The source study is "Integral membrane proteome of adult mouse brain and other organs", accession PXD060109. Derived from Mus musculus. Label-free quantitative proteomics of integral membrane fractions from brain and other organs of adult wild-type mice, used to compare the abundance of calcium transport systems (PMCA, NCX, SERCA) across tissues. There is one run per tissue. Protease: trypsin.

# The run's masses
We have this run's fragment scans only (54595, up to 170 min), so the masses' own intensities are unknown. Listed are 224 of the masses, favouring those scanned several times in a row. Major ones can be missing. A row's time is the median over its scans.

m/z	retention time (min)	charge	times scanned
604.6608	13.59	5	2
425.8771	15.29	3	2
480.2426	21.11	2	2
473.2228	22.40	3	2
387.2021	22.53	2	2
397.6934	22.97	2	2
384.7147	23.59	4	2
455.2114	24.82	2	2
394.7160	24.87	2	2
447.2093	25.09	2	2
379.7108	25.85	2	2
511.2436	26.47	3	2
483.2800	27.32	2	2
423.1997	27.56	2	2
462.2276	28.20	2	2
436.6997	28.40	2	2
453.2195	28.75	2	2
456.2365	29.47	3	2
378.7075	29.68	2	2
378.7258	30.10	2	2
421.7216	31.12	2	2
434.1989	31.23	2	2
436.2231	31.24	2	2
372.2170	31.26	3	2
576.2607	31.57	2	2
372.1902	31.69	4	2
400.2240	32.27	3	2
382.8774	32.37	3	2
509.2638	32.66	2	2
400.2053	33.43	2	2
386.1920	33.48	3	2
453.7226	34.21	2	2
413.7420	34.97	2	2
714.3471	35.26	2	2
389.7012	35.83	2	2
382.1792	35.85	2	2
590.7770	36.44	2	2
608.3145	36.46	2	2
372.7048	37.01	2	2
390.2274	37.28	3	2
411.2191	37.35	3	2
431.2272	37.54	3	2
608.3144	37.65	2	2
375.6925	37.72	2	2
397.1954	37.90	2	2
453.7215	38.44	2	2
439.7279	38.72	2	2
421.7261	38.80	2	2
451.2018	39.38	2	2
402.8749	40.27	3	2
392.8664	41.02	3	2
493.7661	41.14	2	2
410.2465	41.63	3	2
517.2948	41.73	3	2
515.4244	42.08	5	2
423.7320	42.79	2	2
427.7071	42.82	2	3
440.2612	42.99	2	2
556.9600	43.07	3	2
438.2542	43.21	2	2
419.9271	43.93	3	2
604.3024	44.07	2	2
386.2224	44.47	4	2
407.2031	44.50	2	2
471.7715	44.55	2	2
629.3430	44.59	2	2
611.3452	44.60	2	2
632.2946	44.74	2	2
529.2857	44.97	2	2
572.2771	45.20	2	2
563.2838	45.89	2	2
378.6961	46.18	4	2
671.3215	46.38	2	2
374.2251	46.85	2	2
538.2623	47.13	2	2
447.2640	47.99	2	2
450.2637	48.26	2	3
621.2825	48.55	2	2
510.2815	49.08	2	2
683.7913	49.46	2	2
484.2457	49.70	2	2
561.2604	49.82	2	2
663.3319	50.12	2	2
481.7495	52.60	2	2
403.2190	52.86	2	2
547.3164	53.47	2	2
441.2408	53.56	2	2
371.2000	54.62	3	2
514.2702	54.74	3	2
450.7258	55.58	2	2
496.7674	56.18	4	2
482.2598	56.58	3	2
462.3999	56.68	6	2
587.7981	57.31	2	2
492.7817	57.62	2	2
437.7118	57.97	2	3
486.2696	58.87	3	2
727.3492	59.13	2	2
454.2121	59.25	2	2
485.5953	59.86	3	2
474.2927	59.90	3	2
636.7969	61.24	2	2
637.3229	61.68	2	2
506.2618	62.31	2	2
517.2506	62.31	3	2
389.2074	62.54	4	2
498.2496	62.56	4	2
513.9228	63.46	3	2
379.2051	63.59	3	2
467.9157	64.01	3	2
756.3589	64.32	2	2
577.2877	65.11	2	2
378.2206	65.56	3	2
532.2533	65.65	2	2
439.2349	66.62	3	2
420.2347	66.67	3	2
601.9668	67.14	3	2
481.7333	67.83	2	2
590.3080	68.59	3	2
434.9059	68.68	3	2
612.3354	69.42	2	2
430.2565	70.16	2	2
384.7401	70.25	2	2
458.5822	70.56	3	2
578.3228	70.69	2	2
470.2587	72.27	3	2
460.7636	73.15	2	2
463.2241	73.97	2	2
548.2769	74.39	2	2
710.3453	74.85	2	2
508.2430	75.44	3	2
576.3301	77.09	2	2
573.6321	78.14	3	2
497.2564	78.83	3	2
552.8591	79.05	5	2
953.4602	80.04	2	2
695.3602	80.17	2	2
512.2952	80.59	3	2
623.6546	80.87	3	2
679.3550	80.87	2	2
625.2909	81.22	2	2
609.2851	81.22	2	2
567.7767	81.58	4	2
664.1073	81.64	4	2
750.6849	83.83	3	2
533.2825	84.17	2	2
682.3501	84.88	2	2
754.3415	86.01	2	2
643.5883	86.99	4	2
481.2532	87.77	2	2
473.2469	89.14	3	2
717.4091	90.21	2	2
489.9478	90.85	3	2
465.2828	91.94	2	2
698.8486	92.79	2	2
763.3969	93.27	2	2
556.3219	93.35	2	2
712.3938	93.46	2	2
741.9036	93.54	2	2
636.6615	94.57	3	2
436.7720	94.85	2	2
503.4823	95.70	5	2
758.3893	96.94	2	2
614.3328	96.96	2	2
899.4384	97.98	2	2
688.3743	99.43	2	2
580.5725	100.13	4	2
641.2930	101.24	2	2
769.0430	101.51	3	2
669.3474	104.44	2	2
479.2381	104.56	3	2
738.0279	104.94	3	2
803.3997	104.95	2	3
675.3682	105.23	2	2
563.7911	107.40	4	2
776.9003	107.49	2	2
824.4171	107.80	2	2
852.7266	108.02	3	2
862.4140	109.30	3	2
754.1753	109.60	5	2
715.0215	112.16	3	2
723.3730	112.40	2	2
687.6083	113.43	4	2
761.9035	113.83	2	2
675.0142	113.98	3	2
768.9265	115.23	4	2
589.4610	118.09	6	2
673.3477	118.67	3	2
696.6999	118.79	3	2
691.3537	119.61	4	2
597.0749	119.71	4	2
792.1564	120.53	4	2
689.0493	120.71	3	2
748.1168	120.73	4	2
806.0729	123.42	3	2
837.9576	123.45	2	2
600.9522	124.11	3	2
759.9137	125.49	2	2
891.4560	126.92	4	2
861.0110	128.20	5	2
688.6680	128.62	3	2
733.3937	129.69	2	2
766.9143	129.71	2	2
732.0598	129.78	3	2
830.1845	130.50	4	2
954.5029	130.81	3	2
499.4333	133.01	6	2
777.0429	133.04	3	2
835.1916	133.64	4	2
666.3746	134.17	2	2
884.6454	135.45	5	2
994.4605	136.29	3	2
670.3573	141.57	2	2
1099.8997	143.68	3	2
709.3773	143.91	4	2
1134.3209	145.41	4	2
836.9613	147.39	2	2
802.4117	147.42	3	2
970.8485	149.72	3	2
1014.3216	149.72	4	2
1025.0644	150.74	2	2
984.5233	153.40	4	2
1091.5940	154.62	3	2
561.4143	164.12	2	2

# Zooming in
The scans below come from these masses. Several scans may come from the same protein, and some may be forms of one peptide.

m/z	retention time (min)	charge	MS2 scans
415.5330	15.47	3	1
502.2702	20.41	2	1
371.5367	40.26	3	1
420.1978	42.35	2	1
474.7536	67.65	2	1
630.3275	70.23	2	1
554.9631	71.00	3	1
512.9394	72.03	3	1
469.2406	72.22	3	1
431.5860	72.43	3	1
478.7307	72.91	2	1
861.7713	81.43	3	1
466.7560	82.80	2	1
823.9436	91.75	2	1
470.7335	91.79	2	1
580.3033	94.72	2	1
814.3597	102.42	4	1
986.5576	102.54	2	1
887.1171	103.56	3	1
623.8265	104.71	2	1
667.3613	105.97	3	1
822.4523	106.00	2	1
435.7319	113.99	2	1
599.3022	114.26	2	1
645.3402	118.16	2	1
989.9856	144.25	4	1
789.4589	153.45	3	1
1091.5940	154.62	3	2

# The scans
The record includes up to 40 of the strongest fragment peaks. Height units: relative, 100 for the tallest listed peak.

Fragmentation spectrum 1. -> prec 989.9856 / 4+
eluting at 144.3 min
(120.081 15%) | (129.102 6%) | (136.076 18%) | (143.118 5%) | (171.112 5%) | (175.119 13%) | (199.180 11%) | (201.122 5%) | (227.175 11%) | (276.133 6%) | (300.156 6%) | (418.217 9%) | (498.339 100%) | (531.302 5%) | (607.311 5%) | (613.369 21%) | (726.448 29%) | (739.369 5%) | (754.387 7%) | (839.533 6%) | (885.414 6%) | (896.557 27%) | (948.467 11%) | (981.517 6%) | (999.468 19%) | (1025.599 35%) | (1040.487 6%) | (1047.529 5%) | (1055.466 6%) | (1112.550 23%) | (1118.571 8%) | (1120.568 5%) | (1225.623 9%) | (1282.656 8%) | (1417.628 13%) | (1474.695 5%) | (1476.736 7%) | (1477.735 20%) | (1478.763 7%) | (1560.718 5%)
Potential peptides:
#1 GLEVAHFMNILGYDAM[Oxidation]ALGNHEFDNGVEGLIDPLLR (very likely)
From: 5'-nucleotidase (Nt5e, Q61503)
Peak annotations: 498.339 is y4 | 1025.599 is y9 | 726.448 is y6 | 896.557 is y8 | 1112.550 is b10 | 613.369 is y5 | 999.468 is b9 | 136.076 is imm Y | 120.081 is imm F | 175.119 is y1 | 199.180 is internal IL-CO | 227.175 is internal IL | 1225.623 is b11 | 1282.656 is b12 | 754.387 is b7 | 885.414 is b8 | 300.156 is b3 | 839.533 is y7 | 607.311 is b6 | 171.112 is b2 | 143.118 is a2

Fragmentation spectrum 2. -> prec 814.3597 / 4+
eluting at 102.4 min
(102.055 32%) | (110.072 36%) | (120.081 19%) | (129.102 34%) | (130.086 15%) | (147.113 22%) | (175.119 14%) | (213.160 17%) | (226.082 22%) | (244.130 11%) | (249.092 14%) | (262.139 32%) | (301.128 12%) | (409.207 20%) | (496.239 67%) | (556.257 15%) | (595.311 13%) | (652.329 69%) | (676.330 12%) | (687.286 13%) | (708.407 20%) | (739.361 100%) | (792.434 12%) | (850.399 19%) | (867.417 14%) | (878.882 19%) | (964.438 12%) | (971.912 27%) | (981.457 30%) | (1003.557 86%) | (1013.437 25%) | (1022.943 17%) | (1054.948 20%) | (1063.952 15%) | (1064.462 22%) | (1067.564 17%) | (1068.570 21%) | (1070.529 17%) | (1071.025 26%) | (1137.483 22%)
Potential peptides:
#1 M[Oxidation]TVAHMWFDNQIHEADTTENQSGVSFDK (very likely)
From: Sodium/potassium-transporting ATPase subunit alpha-1 (Atp1a1, Q8VDN2)
Peak annotations: 739.361 is y7 | 652.329 is y6 | 496.239 is y4 | 110.072 is imm H | 129.102 is y1-H2O | 102.055 is imm E | 262.139 is y2 | 981.457 is y9 | 971.912 is b16²⁺ | 1013.437 is b17-H2O²⁺ | 1064.462 is b18-H2O²⁺ isotope | 1137.483 is b19²⁺ | 147.113 is y1 | 409.207 is y3 | 120.081 is imm F | 878.882 is b14²⁺ | 850.399 is y8-NH3 | 1063.952 is b18-H2O²⁺ | 556.257 is b5 | 130.086 is y1-NH3 | 249.092 is b2 | 867.417 is y8 | 595.311 is y5 | 964.438 is y9-NH3 | 244.130 is y2-H2O

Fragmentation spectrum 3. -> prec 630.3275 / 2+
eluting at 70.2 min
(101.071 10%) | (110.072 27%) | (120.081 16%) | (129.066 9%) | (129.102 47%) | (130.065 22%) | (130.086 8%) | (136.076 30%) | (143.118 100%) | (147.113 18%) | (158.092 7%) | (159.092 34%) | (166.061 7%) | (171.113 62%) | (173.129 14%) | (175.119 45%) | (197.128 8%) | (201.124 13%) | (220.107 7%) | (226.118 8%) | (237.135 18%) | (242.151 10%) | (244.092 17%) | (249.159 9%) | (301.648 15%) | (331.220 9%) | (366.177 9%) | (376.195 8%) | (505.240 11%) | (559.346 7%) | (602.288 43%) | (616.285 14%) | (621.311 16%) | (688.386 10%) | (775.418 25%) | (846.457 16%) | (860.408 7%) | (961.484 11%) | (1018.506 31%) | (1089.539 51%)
Potential peptides:
#1 AVAGDASES[Formyl]ALLK (very likely)
From: Sodium/potassium-transporting ATPase subunit alpha-1 (Atp1a1, Q8VDN2)
Peak annotations: 143.118 is a2 | 171.113 is b2 | 1089.539 is y11 | 129.102 is y1-H2O | 1018.506 is y10 | 775.418 is y7 | 147.113 is y1 | 244.092 is internal AGD | 846.457 is y8 | 961.484 is y9 | 101.071 is internal AG-CO | 242.151 is b3 | 688.386 is y6 | 129.066 is internal AG | 130.086 is y1-NH3 | 559.346 is y5

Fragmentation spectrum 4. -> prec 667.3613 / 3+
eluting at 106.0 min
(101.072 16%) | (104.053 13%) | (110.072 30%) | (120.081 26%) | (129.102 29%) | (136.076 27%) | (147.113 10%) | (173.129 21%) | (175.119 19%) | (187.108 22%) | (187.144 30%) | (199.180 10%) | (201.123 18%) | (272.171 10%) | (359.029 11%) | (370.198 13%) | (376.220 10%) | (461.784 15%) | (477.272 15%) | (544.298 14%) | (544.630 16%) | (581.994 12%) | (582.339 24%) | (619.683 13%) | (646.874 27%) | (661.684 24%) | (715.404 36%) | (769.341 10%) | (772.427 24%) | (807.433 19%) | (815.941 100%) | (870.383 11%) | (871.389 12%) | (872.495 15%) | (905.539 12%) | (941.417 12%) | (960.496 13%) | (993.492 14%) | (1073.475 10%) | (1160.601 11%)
Potential peptides:
#1 [Formyl]-DLISNHEQLPILGNRPR (very likely)
From: H-2 class II histocompatibility antigen gamma chain (Cd74, P04441)
Peak annotations: 815.941 is y14²⁺ | 715.404 is y12²⁺ | 110.072 is imm H | 646.874 is y11²⁺ | 772.427 is y13²⁺ | 661.684 is precursor-NH3³⁺ | 173.129 is internal IS-CO | 807.433 is y14-NH3²⁺ | 175.119 is y1 | 201.123 is internal IS | 544.630 is y14³⁺ isotope | 101.072 is imm Q | 461.784 is y8²⁺ | 544.298 is y14³⁺ | 619.683 is y16³⁺ | 370.198 is b3 | 905.539 is y8-NH3 | 581.994 is y15³⁺ | 272.171 is y2

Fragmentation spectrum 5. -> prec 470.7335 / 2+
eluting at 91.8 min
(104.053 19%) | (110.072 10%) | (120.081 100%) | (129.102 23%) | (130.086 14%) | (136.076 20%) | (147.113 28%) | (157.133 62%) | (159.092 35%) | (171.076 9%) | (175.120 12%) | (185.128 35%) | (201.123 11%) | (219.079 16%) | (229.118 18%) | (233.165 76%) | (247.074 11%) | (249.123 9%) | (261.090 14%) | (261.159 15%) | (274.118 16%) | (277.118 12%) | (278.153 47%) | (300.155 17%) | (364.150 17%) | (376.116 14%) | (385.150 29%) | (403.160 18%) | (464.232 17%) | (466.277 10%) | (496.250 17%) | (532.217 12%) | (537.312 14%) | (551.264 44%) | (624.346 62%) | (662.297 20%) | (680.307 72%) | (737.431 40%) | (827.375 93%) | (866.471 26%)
Potential peptides:
#1 IFESWMK (near certain)
From: H-2 class II histocompatibility antigen gamma chain (Cd74, P04441)
Peak annotations: 120.081 is imm F | 827.375 is y6 | 233.165 is a2 | 680.307 is y5 | 278.153 is y2 | 551.264 is y4 | 159.092 is imm W | 385.150 is internal ESW-H2O | 147.113 is y1 | 129.102 is y1-H2O | 662.297 is y5-H2O | 104.053 is imm M | 403.160 is internal ESW | 464.232 is y3 | 364.150 is internal FES | 274.118 is internal SW | 261.159 is b2 | 130.086 is y1-NH3 | 277.118 is internal FE | 249.123 is internal FE-CO
Further peaks fit a co-eluting peptide: LALDMEISAYRK, 3+, precursor 470.59. Ions: 185.128 is b2 | 466.277 is y3 | 537.312 is y4 | 624.346 is y5 | 737.431 is y6 | 866.471 is y7

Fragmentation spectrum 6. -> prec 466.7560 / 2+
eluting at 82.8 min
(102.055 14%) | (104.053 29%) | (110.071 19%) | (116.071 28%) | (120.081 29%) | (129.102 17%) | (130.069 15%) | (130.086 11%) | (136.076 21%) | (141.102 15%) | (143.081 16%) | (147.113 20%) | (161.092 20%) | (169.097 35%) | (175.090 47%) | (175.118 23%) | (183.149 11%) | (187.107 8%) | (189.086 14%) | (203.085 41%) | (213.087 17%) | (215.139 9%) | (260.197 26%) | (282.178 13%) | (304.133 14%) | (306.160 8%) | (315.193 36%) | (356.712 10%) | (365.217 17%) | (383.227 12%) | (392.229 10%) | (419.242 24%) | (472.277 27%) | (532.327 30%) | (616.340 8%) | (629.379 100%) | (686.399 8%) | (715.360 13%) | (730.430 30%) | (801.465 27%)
Potential peptides:
#1 MATPLLMR (near certain)
From: H-2 class II histocompatibility antigen gamma chain (Cd74, P04441)
Peak annotations: 629.379 is y5 | 175.090 is a2 | 203.085 is b2 | 315.193 is y5²⁺ | 532.327 is y4 | 730.430 is y6 | 104.053 is imm M | 801.465 is y7 | 419.242 is y3 | 175.118 is y1 | 304.133 is b3 | 383.227 is internal ATPL | 356.712 is y6-H2O²⁺ | 392.229 is y7-H2O²⁺ | 306.160 is y2

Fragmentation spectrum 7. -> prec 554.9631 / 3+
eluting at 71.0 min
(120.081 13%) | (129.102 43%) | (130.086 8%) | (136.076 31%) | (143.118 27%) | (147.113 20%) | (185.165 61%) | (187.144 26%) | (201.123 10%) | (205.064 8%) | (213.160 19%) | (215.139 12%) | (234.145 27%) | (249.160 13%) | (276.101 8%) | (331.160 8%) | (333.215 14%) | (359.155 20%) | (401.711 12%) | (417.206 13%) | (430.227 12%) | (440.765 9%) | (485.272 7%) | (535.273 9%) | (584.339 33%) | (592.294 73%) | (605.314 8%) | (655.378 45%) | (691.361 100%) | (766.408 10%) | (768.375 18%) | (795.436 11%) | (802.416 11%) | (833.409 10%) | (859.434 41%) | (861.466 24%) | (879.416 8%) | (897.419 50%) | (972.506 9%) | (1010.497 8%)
Potential peptides:
#1 KADIGVAM[Oxidation]GIVGSDVSK (near certain)
From: Sodium/potassium-transporting ATPase subunit alpha-1 (Atp1a1, Q8VDN2)
Peak annotations: 691.361 is y7 | 592.294 is y6 | 185.165 is internal IV-CO | 655.378 is b7 | 129.102 is y1-H2O | 859.434 is b9 | 584.339 is b6 | 234.145 is y2 | 861.466 is y9 | 147.113 is y1 | 359.155 is internal VGSD | 213.160 is internal IV | 333.215 is y3 | 401.711 is b8²⁺ | 430.227 is y4-H2O | 802.416 is b8 | 795.436 is b9-CH4SO | 535.273 is y5 | 130.086 is y1-NH3 | 276.101 is internal AM[Oxidation]G | 205.064 is internal M[Oxidation]G | 485.272 is b5

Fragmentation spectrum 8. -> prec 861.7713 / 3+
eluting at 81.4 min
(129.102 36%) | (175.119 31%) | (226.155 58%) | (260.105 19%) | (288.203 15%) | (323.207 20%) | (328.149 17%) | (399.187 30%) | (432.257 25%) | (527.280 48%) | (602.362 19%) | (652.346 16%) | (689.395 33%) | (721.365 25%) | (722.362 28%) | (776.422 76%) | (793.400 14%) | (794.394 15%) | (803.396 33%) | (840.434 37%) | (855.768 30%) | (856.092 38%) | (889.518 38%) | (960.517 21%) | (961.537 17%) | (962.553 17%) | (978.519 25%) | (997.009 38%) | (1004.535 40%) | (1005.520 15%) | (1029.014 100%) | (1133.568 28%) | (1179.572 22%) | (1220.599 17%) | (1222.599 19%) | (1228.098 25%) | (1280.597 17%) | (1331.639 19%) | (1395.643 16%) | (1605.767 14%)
Potential peptides:
#1 KPTEAPPKEPLDM[Oxidation]EDLSSGLGVTR (near certain)
From: a variant or close relative of H-2 class II histocompatibility antigen gamma chain (Cd74, P04441)
Peak annotations: 1029.014 is y19²⁺ | 776.422 is y8 | 226.155 is b2 | 527.280 is b5 | 1004.535 is y10 | 856.092 is precursor-NH3³⁺ | 889.518 is y9 | 997.009 is y19-CH4SO²⁺ | 840.434 is precursor-CH4SO³⁺ | 689.395 is y7 | 803.396 is y15²⁺ | 175.119 is y1 | 399.187 is internal PTEA | 855.768 is precursor-H2O³⁺ | 1133.568 is y11 | 978.519 is b9 | 432.257 is y4 | 1228.098 is y23²⁺ | 1179.572 is y22²⁺ | 960.517 is b9-H2O | 323.207 is internal PPK | 602.362 is y6 | 1331.639 is y13-CH4SO | 1280.597 is y12 | 328.149 is internal PTE | 1395.643 is y13 | 652.346 is b12²⁺ | 794.394 is y15-H2O²⁺ | 1605.767 is y15

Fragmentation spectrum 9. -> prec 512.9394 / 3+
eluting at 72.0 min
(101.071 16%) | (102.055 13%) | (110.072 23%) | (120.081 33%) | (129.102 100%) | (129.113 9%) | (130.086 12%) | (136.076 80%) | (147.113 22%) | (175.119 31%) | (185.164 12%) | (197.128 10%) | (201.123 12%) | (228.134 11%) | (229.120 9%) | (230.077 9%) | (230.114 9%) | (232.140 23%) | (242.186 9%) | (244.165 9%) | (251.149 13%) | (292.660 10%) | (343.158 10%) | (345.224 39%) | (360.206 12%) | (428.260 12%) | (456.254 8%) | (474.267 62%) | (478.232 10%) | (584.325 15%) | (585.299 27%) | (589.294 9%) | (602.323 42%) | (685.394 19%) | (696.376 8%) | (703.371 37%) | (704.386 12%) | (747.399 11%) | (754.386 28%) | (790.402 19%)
Potential peptides:
#1 IKLDNYSTQELGR (near certain)
From: 5'-nucleotidase (Nt5e, Q61503)
Peak annotations: 136.076 is imm Y | 474.267 is y4 | 602.323 is y5 | 345.224 is y3 | 703.371 is y6 | 175.119 is y1 | 585.299 is y5-NH3 | 232.140 is y2 | 790.402 is y7 | 101.071 is imm Q | 102.055 is imm E | 201.123 is internal LD-CO | 747.399 is b6 | 343.158 is internal LDN | 292.660 is y5-H2O²⁺ | 229.120 is internal LD | 129.113 is imm R | 230.077 is internal DN | 230.114 is internal TQ | 242.186 is b2 | 456.254 is y4-H2O

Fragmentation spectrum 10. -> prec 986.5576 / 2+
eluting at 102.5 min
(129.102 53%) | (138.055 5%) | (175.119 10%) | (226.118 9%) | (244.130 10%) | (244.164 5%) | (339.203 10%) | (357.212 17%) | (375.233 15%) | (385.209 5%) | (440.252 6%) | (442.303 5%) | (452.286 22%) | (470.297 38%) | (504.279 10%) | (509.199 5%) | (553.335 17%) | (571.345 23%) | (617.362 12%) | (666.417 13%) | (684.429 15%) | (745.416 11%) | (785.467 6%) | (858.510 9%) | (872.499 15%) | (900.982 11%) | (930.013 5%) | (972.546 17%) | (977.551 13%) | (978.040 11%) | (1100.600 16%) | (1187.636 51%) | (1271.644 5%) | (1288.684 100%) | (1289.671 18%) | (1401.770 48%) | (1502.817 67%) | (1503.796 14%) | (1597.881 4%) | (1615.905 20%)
Potential peptides:
#1 LDKLTITSQNLQLESLR (near certain)
From: H-2 class II histocompatibility antigen gamma chain (Cd74, P04441)
Peak annotations: 1288.684 is y11 | 1502.817 is y13 | 1187.636 is y10 | 1401.770 is y12 | 470.297 is b4 | 571.345 is b5 | 452.286 is b4-H2O | 1615.905 is y14 | 553.335 is b5-H2O | 357.212 is b3 | 972.546 is y8 | 1100.600 is y9 | 375.233 is y3 | 684.429 is b6 | 872.499 is b8 | 666.417 is b6-H2O | 977.551 is precursor-H2O²⁺ | 617.362 is y5 | 745.416 is y6 | 978.040 is precursor-NH3²⁺ | 244.130 is internal DK | 339.203 is b3-H2O | 175.119 is y1 | 504.279 is y4 | 858.510 is y7 | 785.467 is b7 | 442.303 is a4 | 930.013 is y16²⁺ | 1271.644 is y11-NH3 | 1597.881 is b14

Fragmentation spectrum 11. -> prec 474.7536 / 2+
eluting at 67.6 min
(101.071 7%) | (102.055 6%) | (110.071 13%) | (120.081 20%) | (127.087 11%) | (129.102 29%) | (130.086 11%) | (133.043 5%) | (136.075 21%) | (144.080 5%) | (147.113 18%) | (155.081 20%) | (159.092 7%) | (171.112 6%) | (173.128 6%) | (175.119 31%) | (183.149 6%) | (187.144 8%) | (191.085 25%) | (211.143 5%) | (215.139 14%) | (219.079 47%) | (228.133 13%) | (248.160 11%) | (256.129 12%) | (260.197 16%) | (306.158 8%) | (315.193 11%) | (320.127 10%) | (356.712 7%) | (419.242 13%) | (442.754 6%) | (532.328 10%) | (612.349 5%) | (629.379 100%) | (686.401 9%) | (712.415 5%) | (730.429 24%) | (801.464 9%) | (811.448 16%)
Relative to scan 6, the neutral mass is about 16.00 Da heavier. Recurring here: that scan's y1, y2, y3, y4, y5, y5²⁺, y6 and y7. Shifted by that mass: scan 6's b2 to 219.079, b3 to 320.127.
Potential peptides:
#1 M[Oxidation]ATPLLMR (near certain)
From: H-2 class II histocompatibility antigen gamma chain (Cd74, P04441)
Peak annotations: 629.379 is y5 | 219.079 is b2 | 175.119 is y1 | 191.085 is a2 | 730.429 is y6 | 155.081 is b2-CH4SO | 419.242 is y3 | 256.129 is b3-CH4SO | 315.193 is y5²⁺ | 320.127 is b3 | 532.328 is y4 | 801.464 is y7 | 306.158 is y2 | 356.712 is y6-H2O²⁺ | 442.754 is precursor-CH4SO²⁺ | 183.149 is internal PL-CO | 712.415 is y6-H2O | 211.143 is internal PL | 612.349 is y5-NH3

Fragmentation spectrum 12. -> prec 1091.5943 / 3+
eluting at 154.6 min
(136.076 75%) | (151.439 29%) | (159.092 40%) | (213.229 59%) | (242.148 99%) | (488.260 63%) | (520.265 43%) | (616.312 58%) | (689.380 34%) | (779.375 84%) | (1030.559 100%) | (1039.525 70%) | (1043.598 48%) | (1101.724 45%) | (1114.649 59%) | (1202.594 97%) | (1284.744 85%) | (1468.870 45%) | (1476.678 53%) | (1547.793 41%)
Potential peptides:
#1 GALYTGVSVLVALLLAGQATTAYFLYQQQGR (toss-up)
From: H-2 class II histocompatibility antigen gamma chain (Cd74, P04441), if the peptide is right
Peak annotations: 242.148 is b3 | 1202.594 is y9 | 779.375 is y6 | 136.076 is imm Y | 1039.525 is y8 | 488.260 is y4 | 616.312 is y5 | 520.265 is y8²⁺

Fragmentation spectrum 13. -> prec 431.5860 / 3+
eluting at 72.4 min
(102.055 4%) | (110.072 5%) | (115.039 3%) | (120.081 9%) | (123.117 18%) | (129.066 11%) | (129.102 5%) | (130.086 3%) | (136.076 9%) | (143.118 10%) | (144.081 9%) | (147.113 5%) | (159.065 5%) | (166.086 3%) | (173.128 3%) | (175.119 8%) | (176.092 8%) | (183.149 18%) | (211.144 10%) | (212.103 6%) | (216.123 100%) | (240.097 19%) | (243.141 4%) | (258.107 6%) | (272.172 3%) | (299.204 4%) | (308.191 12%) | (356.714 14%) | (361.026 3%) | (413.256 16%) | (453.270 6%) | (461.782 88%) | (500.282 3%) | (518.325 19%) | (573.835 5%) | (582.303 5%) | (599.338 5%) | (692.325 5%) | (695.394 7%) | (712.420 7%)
Against scan 4, this peptide measures about 707.33 Da lighter. The peaks in common include scan 4's y1, y2 and y8²⁺.
Potential peptides:
#1 EQLPILGNRPR (near certain)
From: H-2 class II histocompatibility antigen gamma chain (Cd74, P04441)
Peak annotations: 461.782 is y8²⁺ | 518.325 is y9²⁺ | 240.097 is b2-H2O | 183.149 is internal LP-CO | 413.256 is y7²⁺ | 356.714 is y6²⁺ | 308.191 is y8³⁺ | 211.144 is internal LP | 175.119 is y1 | 695.394 is y6-NH3 | 712.420 is y6 | 258.107 is b2 | 453.270 is y8-NH3²⁺ | 599.338 is y5 | 573.835 is y10-NH3²⁺ | 102.055 is a1 | 272.172 is y2

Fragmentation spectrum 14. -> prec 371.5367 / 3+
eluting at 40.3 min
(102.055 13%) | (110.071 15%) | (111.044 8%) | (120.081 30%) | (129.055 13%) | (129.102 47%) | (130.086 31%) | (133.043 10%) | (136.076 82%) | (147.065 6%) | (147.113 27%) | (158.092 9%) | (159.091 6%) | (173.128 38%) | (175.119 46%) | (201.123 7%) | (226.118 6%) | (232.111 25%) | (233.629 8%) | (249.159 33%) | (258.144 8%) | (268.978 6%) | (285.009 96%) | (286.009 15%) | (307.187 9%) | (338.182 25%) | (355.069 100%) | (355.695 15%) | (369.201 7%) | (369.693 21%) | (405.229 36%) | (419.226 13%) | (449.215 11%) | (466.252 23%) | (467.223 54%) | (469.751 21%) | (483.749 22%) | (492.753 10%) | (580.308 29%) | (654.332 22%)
Potential peptides:
#1 [Formyl]-RRPGGWVEK (toss-up)
From: Sodium/potassium-transporting ATPase subunit alpha-1 (Atp1a1, Q8VDN2), if the peptide is right
Peak annotations: 129.102 is y1-H2O | 130.086 is y1-NH3 | 147.113 is y1 | 483.749 is b8²⁺ | 369.693 is b6²⁺ | 419.226 is b7²⁺ | 102.055 is imm E | 258.144 is y2-H2O | 159.091 is imm W

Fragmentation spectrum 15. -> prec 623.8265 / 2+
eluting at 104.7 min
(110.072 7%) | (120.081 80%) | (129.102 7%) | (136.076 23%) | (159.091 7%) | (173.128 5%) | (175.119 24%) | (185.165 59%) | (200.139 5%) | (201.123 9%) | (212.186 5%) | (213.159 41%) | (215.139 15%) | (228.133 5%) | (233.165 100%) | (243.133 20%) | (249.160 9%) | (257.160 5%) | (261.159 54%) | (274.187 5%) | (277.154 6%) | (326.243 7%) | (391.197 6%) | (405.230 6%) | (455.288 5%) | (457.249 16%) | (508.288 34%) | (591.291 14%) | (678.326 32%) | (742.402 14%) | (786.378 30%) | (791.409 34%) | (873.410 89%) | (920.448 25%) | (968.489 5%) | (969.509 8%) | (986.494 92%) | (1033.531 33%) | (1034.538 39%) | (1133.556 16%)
Potential peptides:
#1 LFLSYDYAVR (near certain)
From: Prenylcysteine oxidase 1 (Pcyox1, Q9CQF9)
Peak annotations: 233.165 is a2 | 986.494 is y8 | 873.410 is y7 | 120.081 is imm F | 261.159 is b2 | 508.288 is y4 | 786.378 is y6 | 175.119 is y1 | 136.076 is imm Y | 1133.556 is y9 | 201.123 is internal LS | 968.489 is y8-H2O | 173.128 is internal LS-CO | 274.187 is y2 | 257.160 is y2-NH3
Further peaks fit a co-eluting peptide: LVLELSGEMVR, 2+, precursor 623.35. Ions: 213.159 is b2 | 326.243 is b3 | 405.230 is y3 | 455.288 is b4 | 591.291 is y5 | 678.326 is y6 | 791.409 is y7 | 920.448 is y8 | 1033.531 is y9

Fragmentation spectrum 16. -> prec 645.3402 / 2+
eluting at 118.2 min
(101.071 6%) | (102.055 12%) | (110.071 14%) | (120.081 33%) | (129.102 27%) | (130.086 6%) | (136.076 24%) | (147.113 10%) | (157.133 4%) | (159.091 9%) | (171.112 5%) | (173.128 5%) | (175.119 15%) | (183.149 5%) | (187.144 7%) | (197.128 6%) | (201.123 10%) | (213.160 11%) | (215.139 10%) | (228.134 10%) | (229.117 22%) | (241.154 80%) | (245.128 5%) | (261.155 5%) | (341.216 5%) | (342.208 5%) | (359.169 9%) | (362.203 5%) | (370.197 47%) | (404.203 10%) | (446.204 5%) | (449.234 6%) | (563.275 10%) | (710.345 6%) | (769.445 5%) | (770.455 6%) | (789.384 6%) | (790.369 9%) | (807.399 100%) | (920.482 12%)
Potential peptides:
#1 [Formyl]-IVEIPFNSTNK (very likely)
From: Sodium/potassium-transporting ATPase subunit alpha-1 (Atp1a1, Q8VDN2)
Peak annotations: 807.399 is y7 | 241.154 is b2 | 370.197 is b3 | 120.081 is imm F | 129.102 is y1-H2O | 229.117 is internal VE | 920.482 is y8 | 102.055 is imm E | 213.160 is a2 | 404.203 is y7²⁺ | 147.113 is y1 | 563.275 is y5 | 201.123 is internal VE-CO | 359.169 is internal PFN | 790.369 is y7-NH3 | 710.345 is y6 | 789.384 is y7-H2O | 449.234 is y4 | 130.086 is y1-NH3 | 261.155 is y2 | 362.203 is y3 | 446.204 is internal PFNS | 245.128 is internal PF

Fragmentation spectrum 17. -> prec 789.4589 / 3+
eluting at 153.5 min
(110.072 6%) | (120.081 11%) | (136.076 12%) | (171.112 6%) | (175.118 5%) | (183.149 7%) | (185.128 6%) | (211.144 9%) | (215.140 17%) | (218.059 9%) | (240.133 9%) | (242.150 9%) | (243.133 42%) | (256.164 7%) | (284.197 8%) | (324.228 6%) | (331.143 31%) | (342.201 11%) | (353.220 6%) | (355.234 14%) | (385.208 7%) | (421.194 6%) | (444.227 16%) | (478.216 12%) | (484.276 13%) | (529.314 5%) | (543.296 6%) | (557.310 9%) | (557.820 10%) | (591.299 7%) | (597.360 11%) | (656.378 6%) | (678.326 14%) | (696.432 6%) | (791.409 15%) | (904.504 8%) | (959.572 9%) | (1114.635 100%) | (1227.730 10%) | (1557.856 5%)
Potential peptides:
#1 LEVAALVLGC[Carbamidomethyl]LIPLILSIGHQH (near certain)
From: Zinc transporter ZIP9 (Slc39a9, Q8BFU1)
Peak annotations: 1114.635 is y10 | 243.133 is b2 | 331.143 is internal LGC[Carbamidomethyl] | 215.140 is a2 | 444.227 is internal LGC[Carbamidomethyl]L | 791.409 is y7 | 678.326 is y6 | 355.234 is internal VAAL | 484.276 is b5 | 478.216 is y4 | 597.360 is b6 | 342.201 is b3 | 557.820 is y10²⁺ | 1227.730 is y11 | 218.059 is internal GC[Carbamidomethyl] | 242.150 is internal VAA | 211.144 is internal IP | 284.197 is internal ALV | 904.504 is y8 | 591.299 is y5 | 256.164 is internal AAL | 183.149 is internal IP-CO | 171.112 is internal VA | 421.194 is y3 | 324.228 is internal LIP | 110.072 is imm H | 696.432 is b7 | 185.128 is internal AL | 1557.856 is y14

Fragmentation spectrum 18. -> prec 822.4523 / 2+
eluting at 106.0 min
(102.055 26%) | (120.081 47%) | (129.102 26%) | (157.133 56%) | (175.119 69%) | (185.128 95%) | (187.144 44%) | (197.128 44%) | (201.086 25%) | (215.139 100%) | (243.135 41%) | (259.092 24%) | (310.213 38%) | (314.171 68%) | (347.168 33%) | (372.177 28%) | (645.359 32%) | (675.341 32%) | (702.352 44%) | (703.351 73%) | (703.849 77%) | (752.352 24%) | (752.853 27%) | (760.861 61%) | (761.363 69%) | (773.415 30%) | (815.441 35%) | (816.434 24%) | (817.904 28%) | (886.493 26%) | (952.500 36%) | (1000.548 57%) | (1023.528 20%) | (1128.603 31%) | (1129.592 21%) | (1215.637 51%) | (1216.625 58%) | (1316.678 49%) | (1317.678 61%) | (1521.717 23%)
Potential peptides:
#1 LTITSQNLQLES[Formyl]LR (very likely)
From: H-2 class II histocompatibility antigen gamma chain (Cd74, P04441)
Peak annotations: 215.139 is b2 | 175.119 is y1 | 1317.678 is y11 isotope | 1000.548 is y8 | 1215.637 is y10 | 1316.678 is y11 | 187.144 is a2 | 197.128 is b2-H2O | 310.213 is b3-H2O | 645.359 is y5 | 1128.603 is y9 | 773.415 is y6 | 886.493 is y7 | 102.055 is imm E

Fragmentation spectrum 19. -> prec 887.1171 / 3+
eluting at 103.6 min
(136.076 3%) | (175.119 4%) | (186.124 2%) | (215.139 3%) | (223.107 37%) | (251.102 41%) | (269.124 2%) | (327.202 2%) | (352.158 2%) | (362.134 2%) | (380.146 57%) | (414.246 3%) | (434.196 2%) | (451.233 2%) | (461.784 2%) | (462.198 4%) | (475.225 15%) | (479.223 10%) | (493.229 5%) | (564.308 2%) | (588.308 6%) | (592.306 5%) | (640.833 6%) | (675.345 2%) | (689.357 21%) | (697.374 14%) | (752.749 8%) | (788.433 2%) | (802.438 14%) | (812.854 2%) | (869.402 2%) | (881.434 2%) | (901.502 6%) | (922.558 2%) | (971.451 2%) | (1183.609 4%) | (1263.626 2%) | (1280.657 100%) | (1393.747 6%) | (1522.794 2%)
Potential peptides:
#1 [Acetyl]-MDDQRDLISNHEQLPILGNRPR (toss-up)
From: H-2 class II histocompatibility antigen gamma chain (Cd74, P04441), if the peptide is right
Peak annotations: 752.749 is y19³⁺ | 175.119 is y1 | 812.854 is b13²⁺ | 881.434 is precursor-NH3³⁺ | 461.784 is y8²⁺ | 922.558 is y8 | 869.402 is b14²⁺

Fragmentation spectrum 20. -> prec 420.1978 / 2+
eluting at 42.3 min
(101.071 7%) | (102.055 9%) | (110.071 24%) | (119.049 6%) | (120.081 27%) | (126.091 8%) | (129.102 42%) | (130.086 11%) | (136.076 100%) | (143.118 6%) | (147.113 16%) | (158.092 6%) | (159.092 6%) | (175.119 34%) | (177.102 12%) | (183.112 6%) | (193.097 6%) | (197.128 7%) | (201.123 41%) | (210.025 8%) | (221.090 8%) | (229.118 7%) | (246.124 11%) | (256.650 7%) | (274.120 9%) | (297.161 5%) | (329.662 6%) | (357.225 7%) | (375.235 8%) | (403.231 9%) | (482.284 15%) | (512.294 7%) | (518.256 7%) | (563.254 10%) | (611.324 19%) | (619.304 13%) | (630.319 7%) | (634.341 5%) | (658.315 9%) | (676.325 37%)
Potential peptides:
#1 YGTDLS[Formyl]R (likely)
From: Sodium/potassium-transporting ATPase subunit alpha-1 (Atp1a1, Q8VDN2), if the peptide is right
Peak annotations: 136.076 is imm Y | 676.325 is y6 | 175.119 is y1 | 619.304 is y5 | 403.231 is y3 | 658.315 is y6-H2O | 221.090 is b2 | 518.256 is y4 | 329.662 is y6-H2O²⁺ | 193.097 is a2 | 158.092 is y1-NH3

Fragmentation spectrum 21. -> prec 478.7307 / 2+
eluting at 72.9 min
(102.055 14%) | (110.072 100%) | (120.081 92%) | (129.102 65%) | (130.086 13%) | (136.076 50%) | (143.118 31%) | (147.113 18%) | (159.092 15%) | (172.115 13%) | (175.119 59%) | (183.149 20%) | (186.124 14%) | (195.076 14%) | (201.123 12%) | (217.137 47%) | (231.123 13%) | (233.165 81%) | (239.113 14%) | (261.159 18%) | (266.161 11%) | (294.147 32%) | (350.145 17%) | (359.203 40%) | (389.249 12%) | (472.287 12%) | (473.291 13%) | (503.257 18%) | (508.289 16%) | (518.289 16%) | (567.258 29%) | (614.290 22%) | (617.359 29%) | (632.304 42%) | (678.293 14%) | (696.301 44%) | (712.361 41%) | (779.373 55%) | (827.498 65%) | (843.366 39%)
Compared with scan 5, the neutral mass is about 15.99 Da heavier. Recurring here: that scan's b2 and y1. Moved by the same mass: scan 5's y2 to 294.147, y4 to 567.258, y5 to 696.301, y6 to 843.366.
Potential peptides:
#1 IFESWM[Oxidation]K (near certain)
From: H-2 class II histocompatibility antigen gamma chain (Cd74, P04441)
Peak annotations: 120.081 is imm F | 233.165 is a2 | 129.102 is y1-H2O | 779.373 is y6-CH4SO | 696.301 is y5 | 632.304 is y5-CH4SO | 843.366 is y6 | 294.147 is y2 | 567.258 is y4 | 503.257 is y4-CH4SO | 261.159 is b2 | 147.113 is y1 | 159.092 is imm W | 102.055 is imm E | 678.293 is y5-H2O | 130.086 is y1-NH3
Further peaks fit a co-eluting peptide: KHLEINPDHPIVETLR, 4+, precursor 478.52. Ions: 175.119 is y1 | 266.161 is b2 | 389.249 is y3 | 508.289 is b4 | 518.289 is y4 | 617.359 is y5 | 827.498 is y7

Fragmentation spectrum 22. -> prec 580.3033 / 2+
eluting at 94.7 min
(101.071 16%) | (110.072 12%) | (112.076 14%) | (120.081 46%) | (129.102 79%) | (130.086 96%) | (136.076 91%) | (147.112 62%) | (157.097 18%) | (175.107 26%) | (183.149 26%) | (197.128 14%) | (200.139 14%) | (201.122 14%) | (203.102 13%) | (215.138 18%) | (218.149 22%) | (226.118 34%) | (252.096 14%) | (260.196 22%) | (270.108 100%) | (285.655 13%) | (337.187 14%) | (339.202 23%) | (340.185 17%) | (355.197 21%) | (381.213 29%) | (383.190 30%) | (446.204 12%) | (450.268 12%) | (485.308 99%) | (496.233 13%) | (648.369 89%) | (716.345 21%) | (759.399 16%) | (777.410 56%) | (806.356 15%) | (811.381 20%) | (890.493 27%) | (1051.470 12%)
Potential peptides:
#1 [Formyl]-SGPLEYPQLK (very likely)
From: H-2 class II histocompatibility antigen gamma chain (Cd74, P04441)
Peak annotations: 270.108 is b3 | 485.308 is y4 | 130.086 is y1-NH3 | 136.076 is imm Y | 648.369 is y5 | 129.102 is y1-H2O | 147.112 is y1 | 777.410 is y6 | 226.118 is internal PQ | 383.190 is b4 | 890.493 is y7 | 339.202 is internal PQL | 260.196 is y2 | 355.197 is a4 | 340.185 is internal PLE | 759.399 is y6-H2O | 101.071 is imm Q | 252.096 is b3-H2O

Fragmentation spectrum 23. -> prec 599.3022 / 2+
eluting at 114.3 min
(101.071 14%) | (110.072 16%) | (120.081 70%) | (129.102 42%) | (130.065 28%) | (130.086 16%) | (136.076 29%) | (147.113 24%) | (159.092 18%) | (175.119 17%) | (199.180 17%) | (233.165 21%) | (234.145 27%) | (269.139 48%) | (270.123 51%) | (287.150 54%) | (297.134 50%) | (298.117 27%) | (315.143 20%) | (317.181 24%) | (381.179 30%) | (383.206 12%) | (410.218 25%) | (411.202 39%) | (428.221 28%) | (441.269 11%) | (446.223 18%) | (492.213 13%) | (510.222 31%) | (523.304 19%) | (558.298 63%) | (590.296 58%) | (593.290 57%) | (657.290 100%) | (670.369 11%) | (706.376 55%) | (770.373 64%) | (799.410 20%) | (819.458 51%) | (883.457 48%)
Potential peptides:
#1 QWLLFEM[Oxidation]SK (near certain)
From: H-2 class II histocompatibility antigen gamma chain (Cd74, P04441)
Peak annotations: 657.290 is y5 | 120.081 is imm F | 770.373 is y6 | 590.296 is precursor-H2O²⁺ | 593.290 is y5-CH4SO | 706.376 is y6-CH4SO | 287.150 is a2 | 819.458 is y7-CH4SO | 297.134 is b2-H2O | 883.457 is y7 | 129.102 is y1-H2O | 411.202 is b3-NH3 | 510.222 is y4 | 381.179 is y3 | 298.117 is b2-NH3 | 234.145 is y2 | 410.218 is b3-H2O | 317.181 is y3-CH4SO | 147.113 is y1 | 315.143 is b2 | 799.410 is b6-H2O | 523.304 is b4-H2O | 446.223 is y4-CH4SO | 159.092 is imm W | 130.086 is y1-NH3 | 101.071 is a1 | 492.213 is y4-H2O | 670.369 is b5-H2O

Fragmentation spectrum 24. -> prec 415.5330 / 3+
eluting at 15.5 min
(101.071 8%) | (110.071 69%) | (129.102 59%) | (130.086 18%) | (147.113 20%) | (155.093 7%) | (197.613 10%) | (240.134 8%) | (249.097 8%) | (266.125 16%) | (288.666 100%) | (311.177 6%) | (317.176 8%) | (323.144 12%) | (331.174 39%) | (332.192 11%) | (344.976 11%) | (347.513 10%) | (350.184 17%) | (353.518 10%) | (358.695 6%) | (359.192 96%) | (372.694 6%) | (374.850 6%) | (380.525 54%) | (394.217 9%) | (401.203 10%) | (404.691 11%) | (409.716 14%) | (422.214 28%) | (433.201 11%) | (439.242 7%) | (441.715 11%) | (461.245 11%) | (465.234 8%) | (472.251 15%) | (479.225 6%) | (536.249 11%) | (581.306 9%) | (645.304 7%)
Potential peptides:
#1 QNQIPTEDGSR (toss-up)
#2 APETAEQGDAQK (long shot)
The evidence is split between these peptides.
From: Actin-histidine N-methyltransferase (Setd3, Q91WC0), if the peptide is right
Peak annotations, taking the likeliest candidate: 581.306 is b5 | 101.071 is a1

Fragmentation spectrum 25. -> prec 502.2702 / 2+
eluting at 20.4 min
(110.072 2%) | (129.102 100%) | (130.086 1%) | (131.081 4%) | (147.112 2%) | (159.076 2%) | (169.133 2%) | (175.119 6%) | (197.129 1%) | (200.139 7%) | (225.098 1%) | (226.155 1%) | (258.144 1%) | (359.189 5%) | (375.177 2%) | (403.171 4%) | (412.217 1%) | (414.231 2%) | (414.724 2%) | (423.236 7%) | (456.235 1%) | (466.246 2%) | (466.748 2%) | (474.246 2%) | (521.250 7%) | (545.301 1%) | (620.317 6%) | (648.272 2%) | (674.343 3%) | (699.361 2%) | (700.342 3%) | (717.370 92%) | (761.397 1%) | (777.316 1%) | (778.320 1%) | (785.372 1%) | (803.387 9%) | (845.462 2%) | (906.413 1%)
Potential peptides:
#1 SAKPVSQMR (near certain)
From: H-2 class II histocompatibility antigen gamma chain (Cd74, P04441)
Peak annotations: 717.370 is y6 | 200.139 is internal AK | 423.236 is y7²⁺ | 521.250 is y4 | 175.119 is y1 | 620.317 is y5 | 359.189 is y6²⁺ | 131.081 is a2 | 700.342 is y6-NH3 | 845.462 is y7 | 699.361 is y6-H2O | 169.133 is internal PV-CO | 159.076 is b2 | 414.724 is y7-NH3²⁺ | 414.231 is y7-H2O²⁺ | 197.129 is internal PV | 412.217 is internal PVSQ | 226.155 is internal KP

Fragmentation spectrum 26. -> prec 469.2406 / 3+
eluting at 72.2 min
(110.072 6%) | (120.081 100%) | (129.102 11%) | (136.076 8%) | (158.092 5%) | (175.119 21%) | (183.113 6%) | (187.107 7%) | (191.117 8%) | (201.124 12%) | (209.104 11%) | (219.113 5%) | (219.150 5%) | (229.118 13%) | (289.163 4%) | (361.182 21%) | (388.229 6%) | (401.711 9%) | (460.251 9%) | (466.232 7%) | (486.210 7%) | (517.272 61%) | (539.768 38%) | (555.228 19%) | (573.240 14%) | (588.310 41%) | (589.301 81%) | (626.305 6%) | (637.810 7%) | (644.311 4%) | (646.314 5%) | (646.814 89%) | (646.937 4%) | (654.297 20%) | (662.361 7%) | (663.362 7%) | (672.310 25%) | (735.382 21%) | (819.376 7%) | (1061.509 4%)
Potential peptides:
#1 IDVFEREEVGGR (near certain)
From: Prenylcysteine oxidase 1 (Pcyox1, Q9CQF9)
Peak annotations: 120.081 is imm F | 646.814 is y11²⁺ | 589.301 is y10²⁺ | 517.272 is y5 | 539.768 is y9²⁺ | 175.119 is y1 | 229.118 is b2 | 201.124 is a2 | 401.711 is y7²⁺ | 637.810 is y11-H2O²⁺ | 466.232 is y8²⁺ | 388.229 is y4 | 158.092 is y1-NH3 | 646.314 is y6 | 1061.509 is y9-NH3 | 289.163 is y3

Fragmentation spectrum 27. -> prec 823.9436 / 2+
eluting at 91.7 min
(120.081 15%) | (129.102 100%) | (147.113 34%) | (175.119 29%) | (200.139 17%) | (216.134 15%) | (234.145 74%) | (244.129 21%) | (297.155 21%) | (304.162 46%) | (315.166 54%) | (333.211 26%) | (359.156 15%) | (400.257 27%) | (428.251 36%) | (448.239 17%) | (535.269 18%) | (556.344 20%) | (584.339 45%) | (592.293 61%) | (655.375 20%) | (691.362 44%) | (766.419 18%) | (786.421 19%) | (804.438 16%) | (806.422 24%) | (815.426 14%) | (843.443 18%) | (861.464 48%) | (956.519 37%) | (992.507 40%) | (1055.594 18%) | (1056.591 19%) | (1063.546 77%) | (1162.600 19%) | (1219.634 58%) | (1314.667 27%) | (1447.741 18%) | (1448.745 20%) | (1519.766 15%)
Compared with scan 7, this peptide measures about 15.99 Da lighter. Shared peaks include that scan's b7, y1, y2, y3, y5, y6, y7 and y9. Moved by the same mass: scan 7's b8 to 786.421, b9 to 843.443.
Potential peptides:
#1 KADIGVAMGIVGSDVSK (near certain)
From: Sodium/potassium-transporting ATPase subunit alpha-1 (Atp1a1, Q8VDN2)
Peak annotations: 129.102 is y1-H2O | 1063.546 is y11 | 234.145 is y2 | 592.293 is y6 | 1219.634 is y13 | 315.166 is b3 | 861.464 is y9 | 584.339 is b6 | 691.362 is y7 | 992.507 is y10 | 956.519 is b10 | 428.251 is b4 | 147.113 is y1 | 1314.667 is b14 | 400.257 is a4 | 333.211 is y3 | 297.155 is b3-H2O | 244.129 is internal VGS | 655.375 is b7 | 556.344 is a6 | 1448.745 is y15 isotope | 1056.591 is b11 isotope | 786.421 is b8 | 1162.600 is y12 | 843.443 is b9 | 535.269 is y5 | 1055.594 is b11 | 1447.741 is y15 | 448.239 is y4 | 200.139 is b2 | 804.438 is y8 | 359.156 is internal VGSD | 216.134 is y2-H2O | 815.426 is precursor-NH3²⁺

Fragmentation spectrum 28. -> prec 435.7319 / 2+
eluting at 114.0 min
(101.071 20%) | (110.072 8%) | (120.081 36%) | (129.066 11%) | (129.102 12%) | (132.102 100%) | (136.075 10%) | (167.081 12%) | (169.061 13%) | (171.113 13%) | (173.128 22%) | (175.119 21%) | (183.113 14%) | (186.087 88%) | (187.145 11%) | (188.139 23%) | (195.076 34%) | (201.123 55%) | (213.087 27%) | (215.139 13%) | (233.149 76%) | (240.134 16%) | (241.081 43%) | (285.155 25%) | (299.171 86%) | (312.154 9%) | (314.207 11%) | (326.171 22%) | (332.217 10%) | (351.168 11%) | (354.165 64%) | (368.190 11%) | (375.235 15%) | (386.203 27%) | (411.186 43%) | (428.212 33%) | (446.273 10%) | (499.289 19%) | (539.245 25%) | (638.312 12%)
Potential peptides:
#1 [Gln->pyro-Glu]-QELGQVTL (near certain)
From: H-2 class II histocompatibility antigen gamma chain (Cd74, P04441)
Peak annotations: 132.102 is y1 | 186.087 is internal GQ | 299.171 is internal LGQ | 233.149 is y2 | 354.165 is b3 | 201.123 is internal VT | 241.081 is b2 | 411.186 is b4 | 428.212 is internal ELGQ | 213.087 is a2 | 386.203 is internal GQVT | 539.245 is b5 | 285.155 is internal GQV | 326.171 is a3 | 173.128 is internal VT-CO | 101.071 is imm Q | 499.289 is y5-H2O | 183.113 is internal VT-H2O | 215.139 is y2-H2O | 171.113 is internal LG | 638.312 is b6 | 314.207 is y3-H2O | 332.217 is y3

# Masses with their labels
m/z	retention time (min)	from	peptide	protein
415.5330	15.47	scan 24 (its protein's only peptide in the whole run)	QNQIPTEDGSR (uncertain)	Setd3, if the peptide is right (rests on one peptide)
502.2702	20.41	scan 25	SAKPVSQMR	Cd74
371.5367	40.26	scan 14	[Formyl]-RRPGGWVEK (uncertain)	Atp1a1, if the peptide is right
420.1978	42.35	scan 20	YGTDLS[Formyl]R (uncertain)	Atp1a1, if the peptide is right
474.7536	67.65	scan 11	M[Oxidation]ATPLLMR	Cd74
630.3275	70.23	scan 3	AVAGDASES[Formyl]ALLK	Atp1a1
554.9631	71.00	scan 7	KADIGVAM[Oxidation]GIVGSDVSK	Atp1a1
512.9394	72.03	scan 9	IKLDNYSTQELGR	Nt5e
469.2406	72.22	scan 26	IDVFEREEVGGR	Pcyox1
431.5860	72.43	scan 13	EQLPILGNRPR	Cd74
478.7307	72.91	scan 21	IFESWM[Oxidation]K	Cd74
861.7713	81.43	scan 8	KPTEAPPKEPLDM[Oxidation]EDLSSGLGVTR	a variant or close relative of Cd74
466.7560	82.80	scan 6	MATPLLMR	Cd74
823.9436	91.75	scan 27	KADIGVAMGIVGSDVSK	Atp1a1
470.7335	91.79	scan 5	IFESWMK	Cd74
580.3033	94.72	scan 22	[Formyl]-SGPLEYPQLK	Cd74
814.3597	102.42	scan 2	M[Oxidation]TVAHMWFDNQIHEADTTENQSGVSFDK	Atp1a1
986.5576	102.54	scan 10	LDKLTITSQNLQLESLR	Cd74
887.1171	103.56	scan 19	[Acetyl]-MDDQRDLISNHEQLPILGNRPR (uncertain)	Cd74, if the peptide is right
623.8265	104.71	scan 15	LFLSYDYAVR	Pcyox1
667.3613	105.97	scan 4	[Formyl]-DLISNHEQLPILGNRPR	Cd74
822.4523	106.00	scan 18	LTITSQNLQLES[Formyl]LR	Cd74
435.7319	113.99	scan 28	[Gln->pyro-Glu]-QELGQVTL	Cd74
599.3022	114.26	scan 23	QWLLFEM[Oxidation]SK	Cd74
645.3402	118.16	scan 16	[Formyl]-IVEIPFNSTNK	Atp1a1
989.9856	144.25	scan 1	GLEVAHFMNILGYDAM[Oxidation]ALGNHEFDNGVEGLIDPLLR	Nt5e
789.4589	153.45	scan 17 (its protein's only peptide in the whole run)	LEVAALVLGC[Carbamidomethyl]LIPLILSIGHQH	Slc39a9 (rests on one peptide)
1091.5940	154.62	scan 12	GALYTGVSVLVALLLAGQATTAYFLYQQQGR (uncertain)	Cd74, if the peptide is right

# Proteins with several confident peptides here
- Scans 1 and 9: 2 peptides of 5'-nucleotidase (Nt5e, Q61503). These scans cover residues 100-135 and 331-343 of its 576 residues.
- Scans 2, 3, 7, 16 and 27: 4 peptides of Sodium/potassium-transporting ATPase subunit alpha-1 (Atp1a1, Q8VDN2). These scans cover residues 386-413, 446-458, 477-487 and 727-743 of its 1023 residues. Scans 14 and 20 may belong here too.
- Scans 4, 5, 6, 8, 10, 11, 13, 18, 21, 22, 23, 25 and 28: 11 peptides of H-2 class II histocompatibility antigen gamma chain (Cd74, P04441) or of its close relatives. Scans 12 and 19 may belong here too.
- Scans 15 and 26: 2 peptides of Prenylcysteine oxidase 1 (Pcyox1, Q9CQF9). These scans cover residues 63-74 and 421-430 of its 505 residues.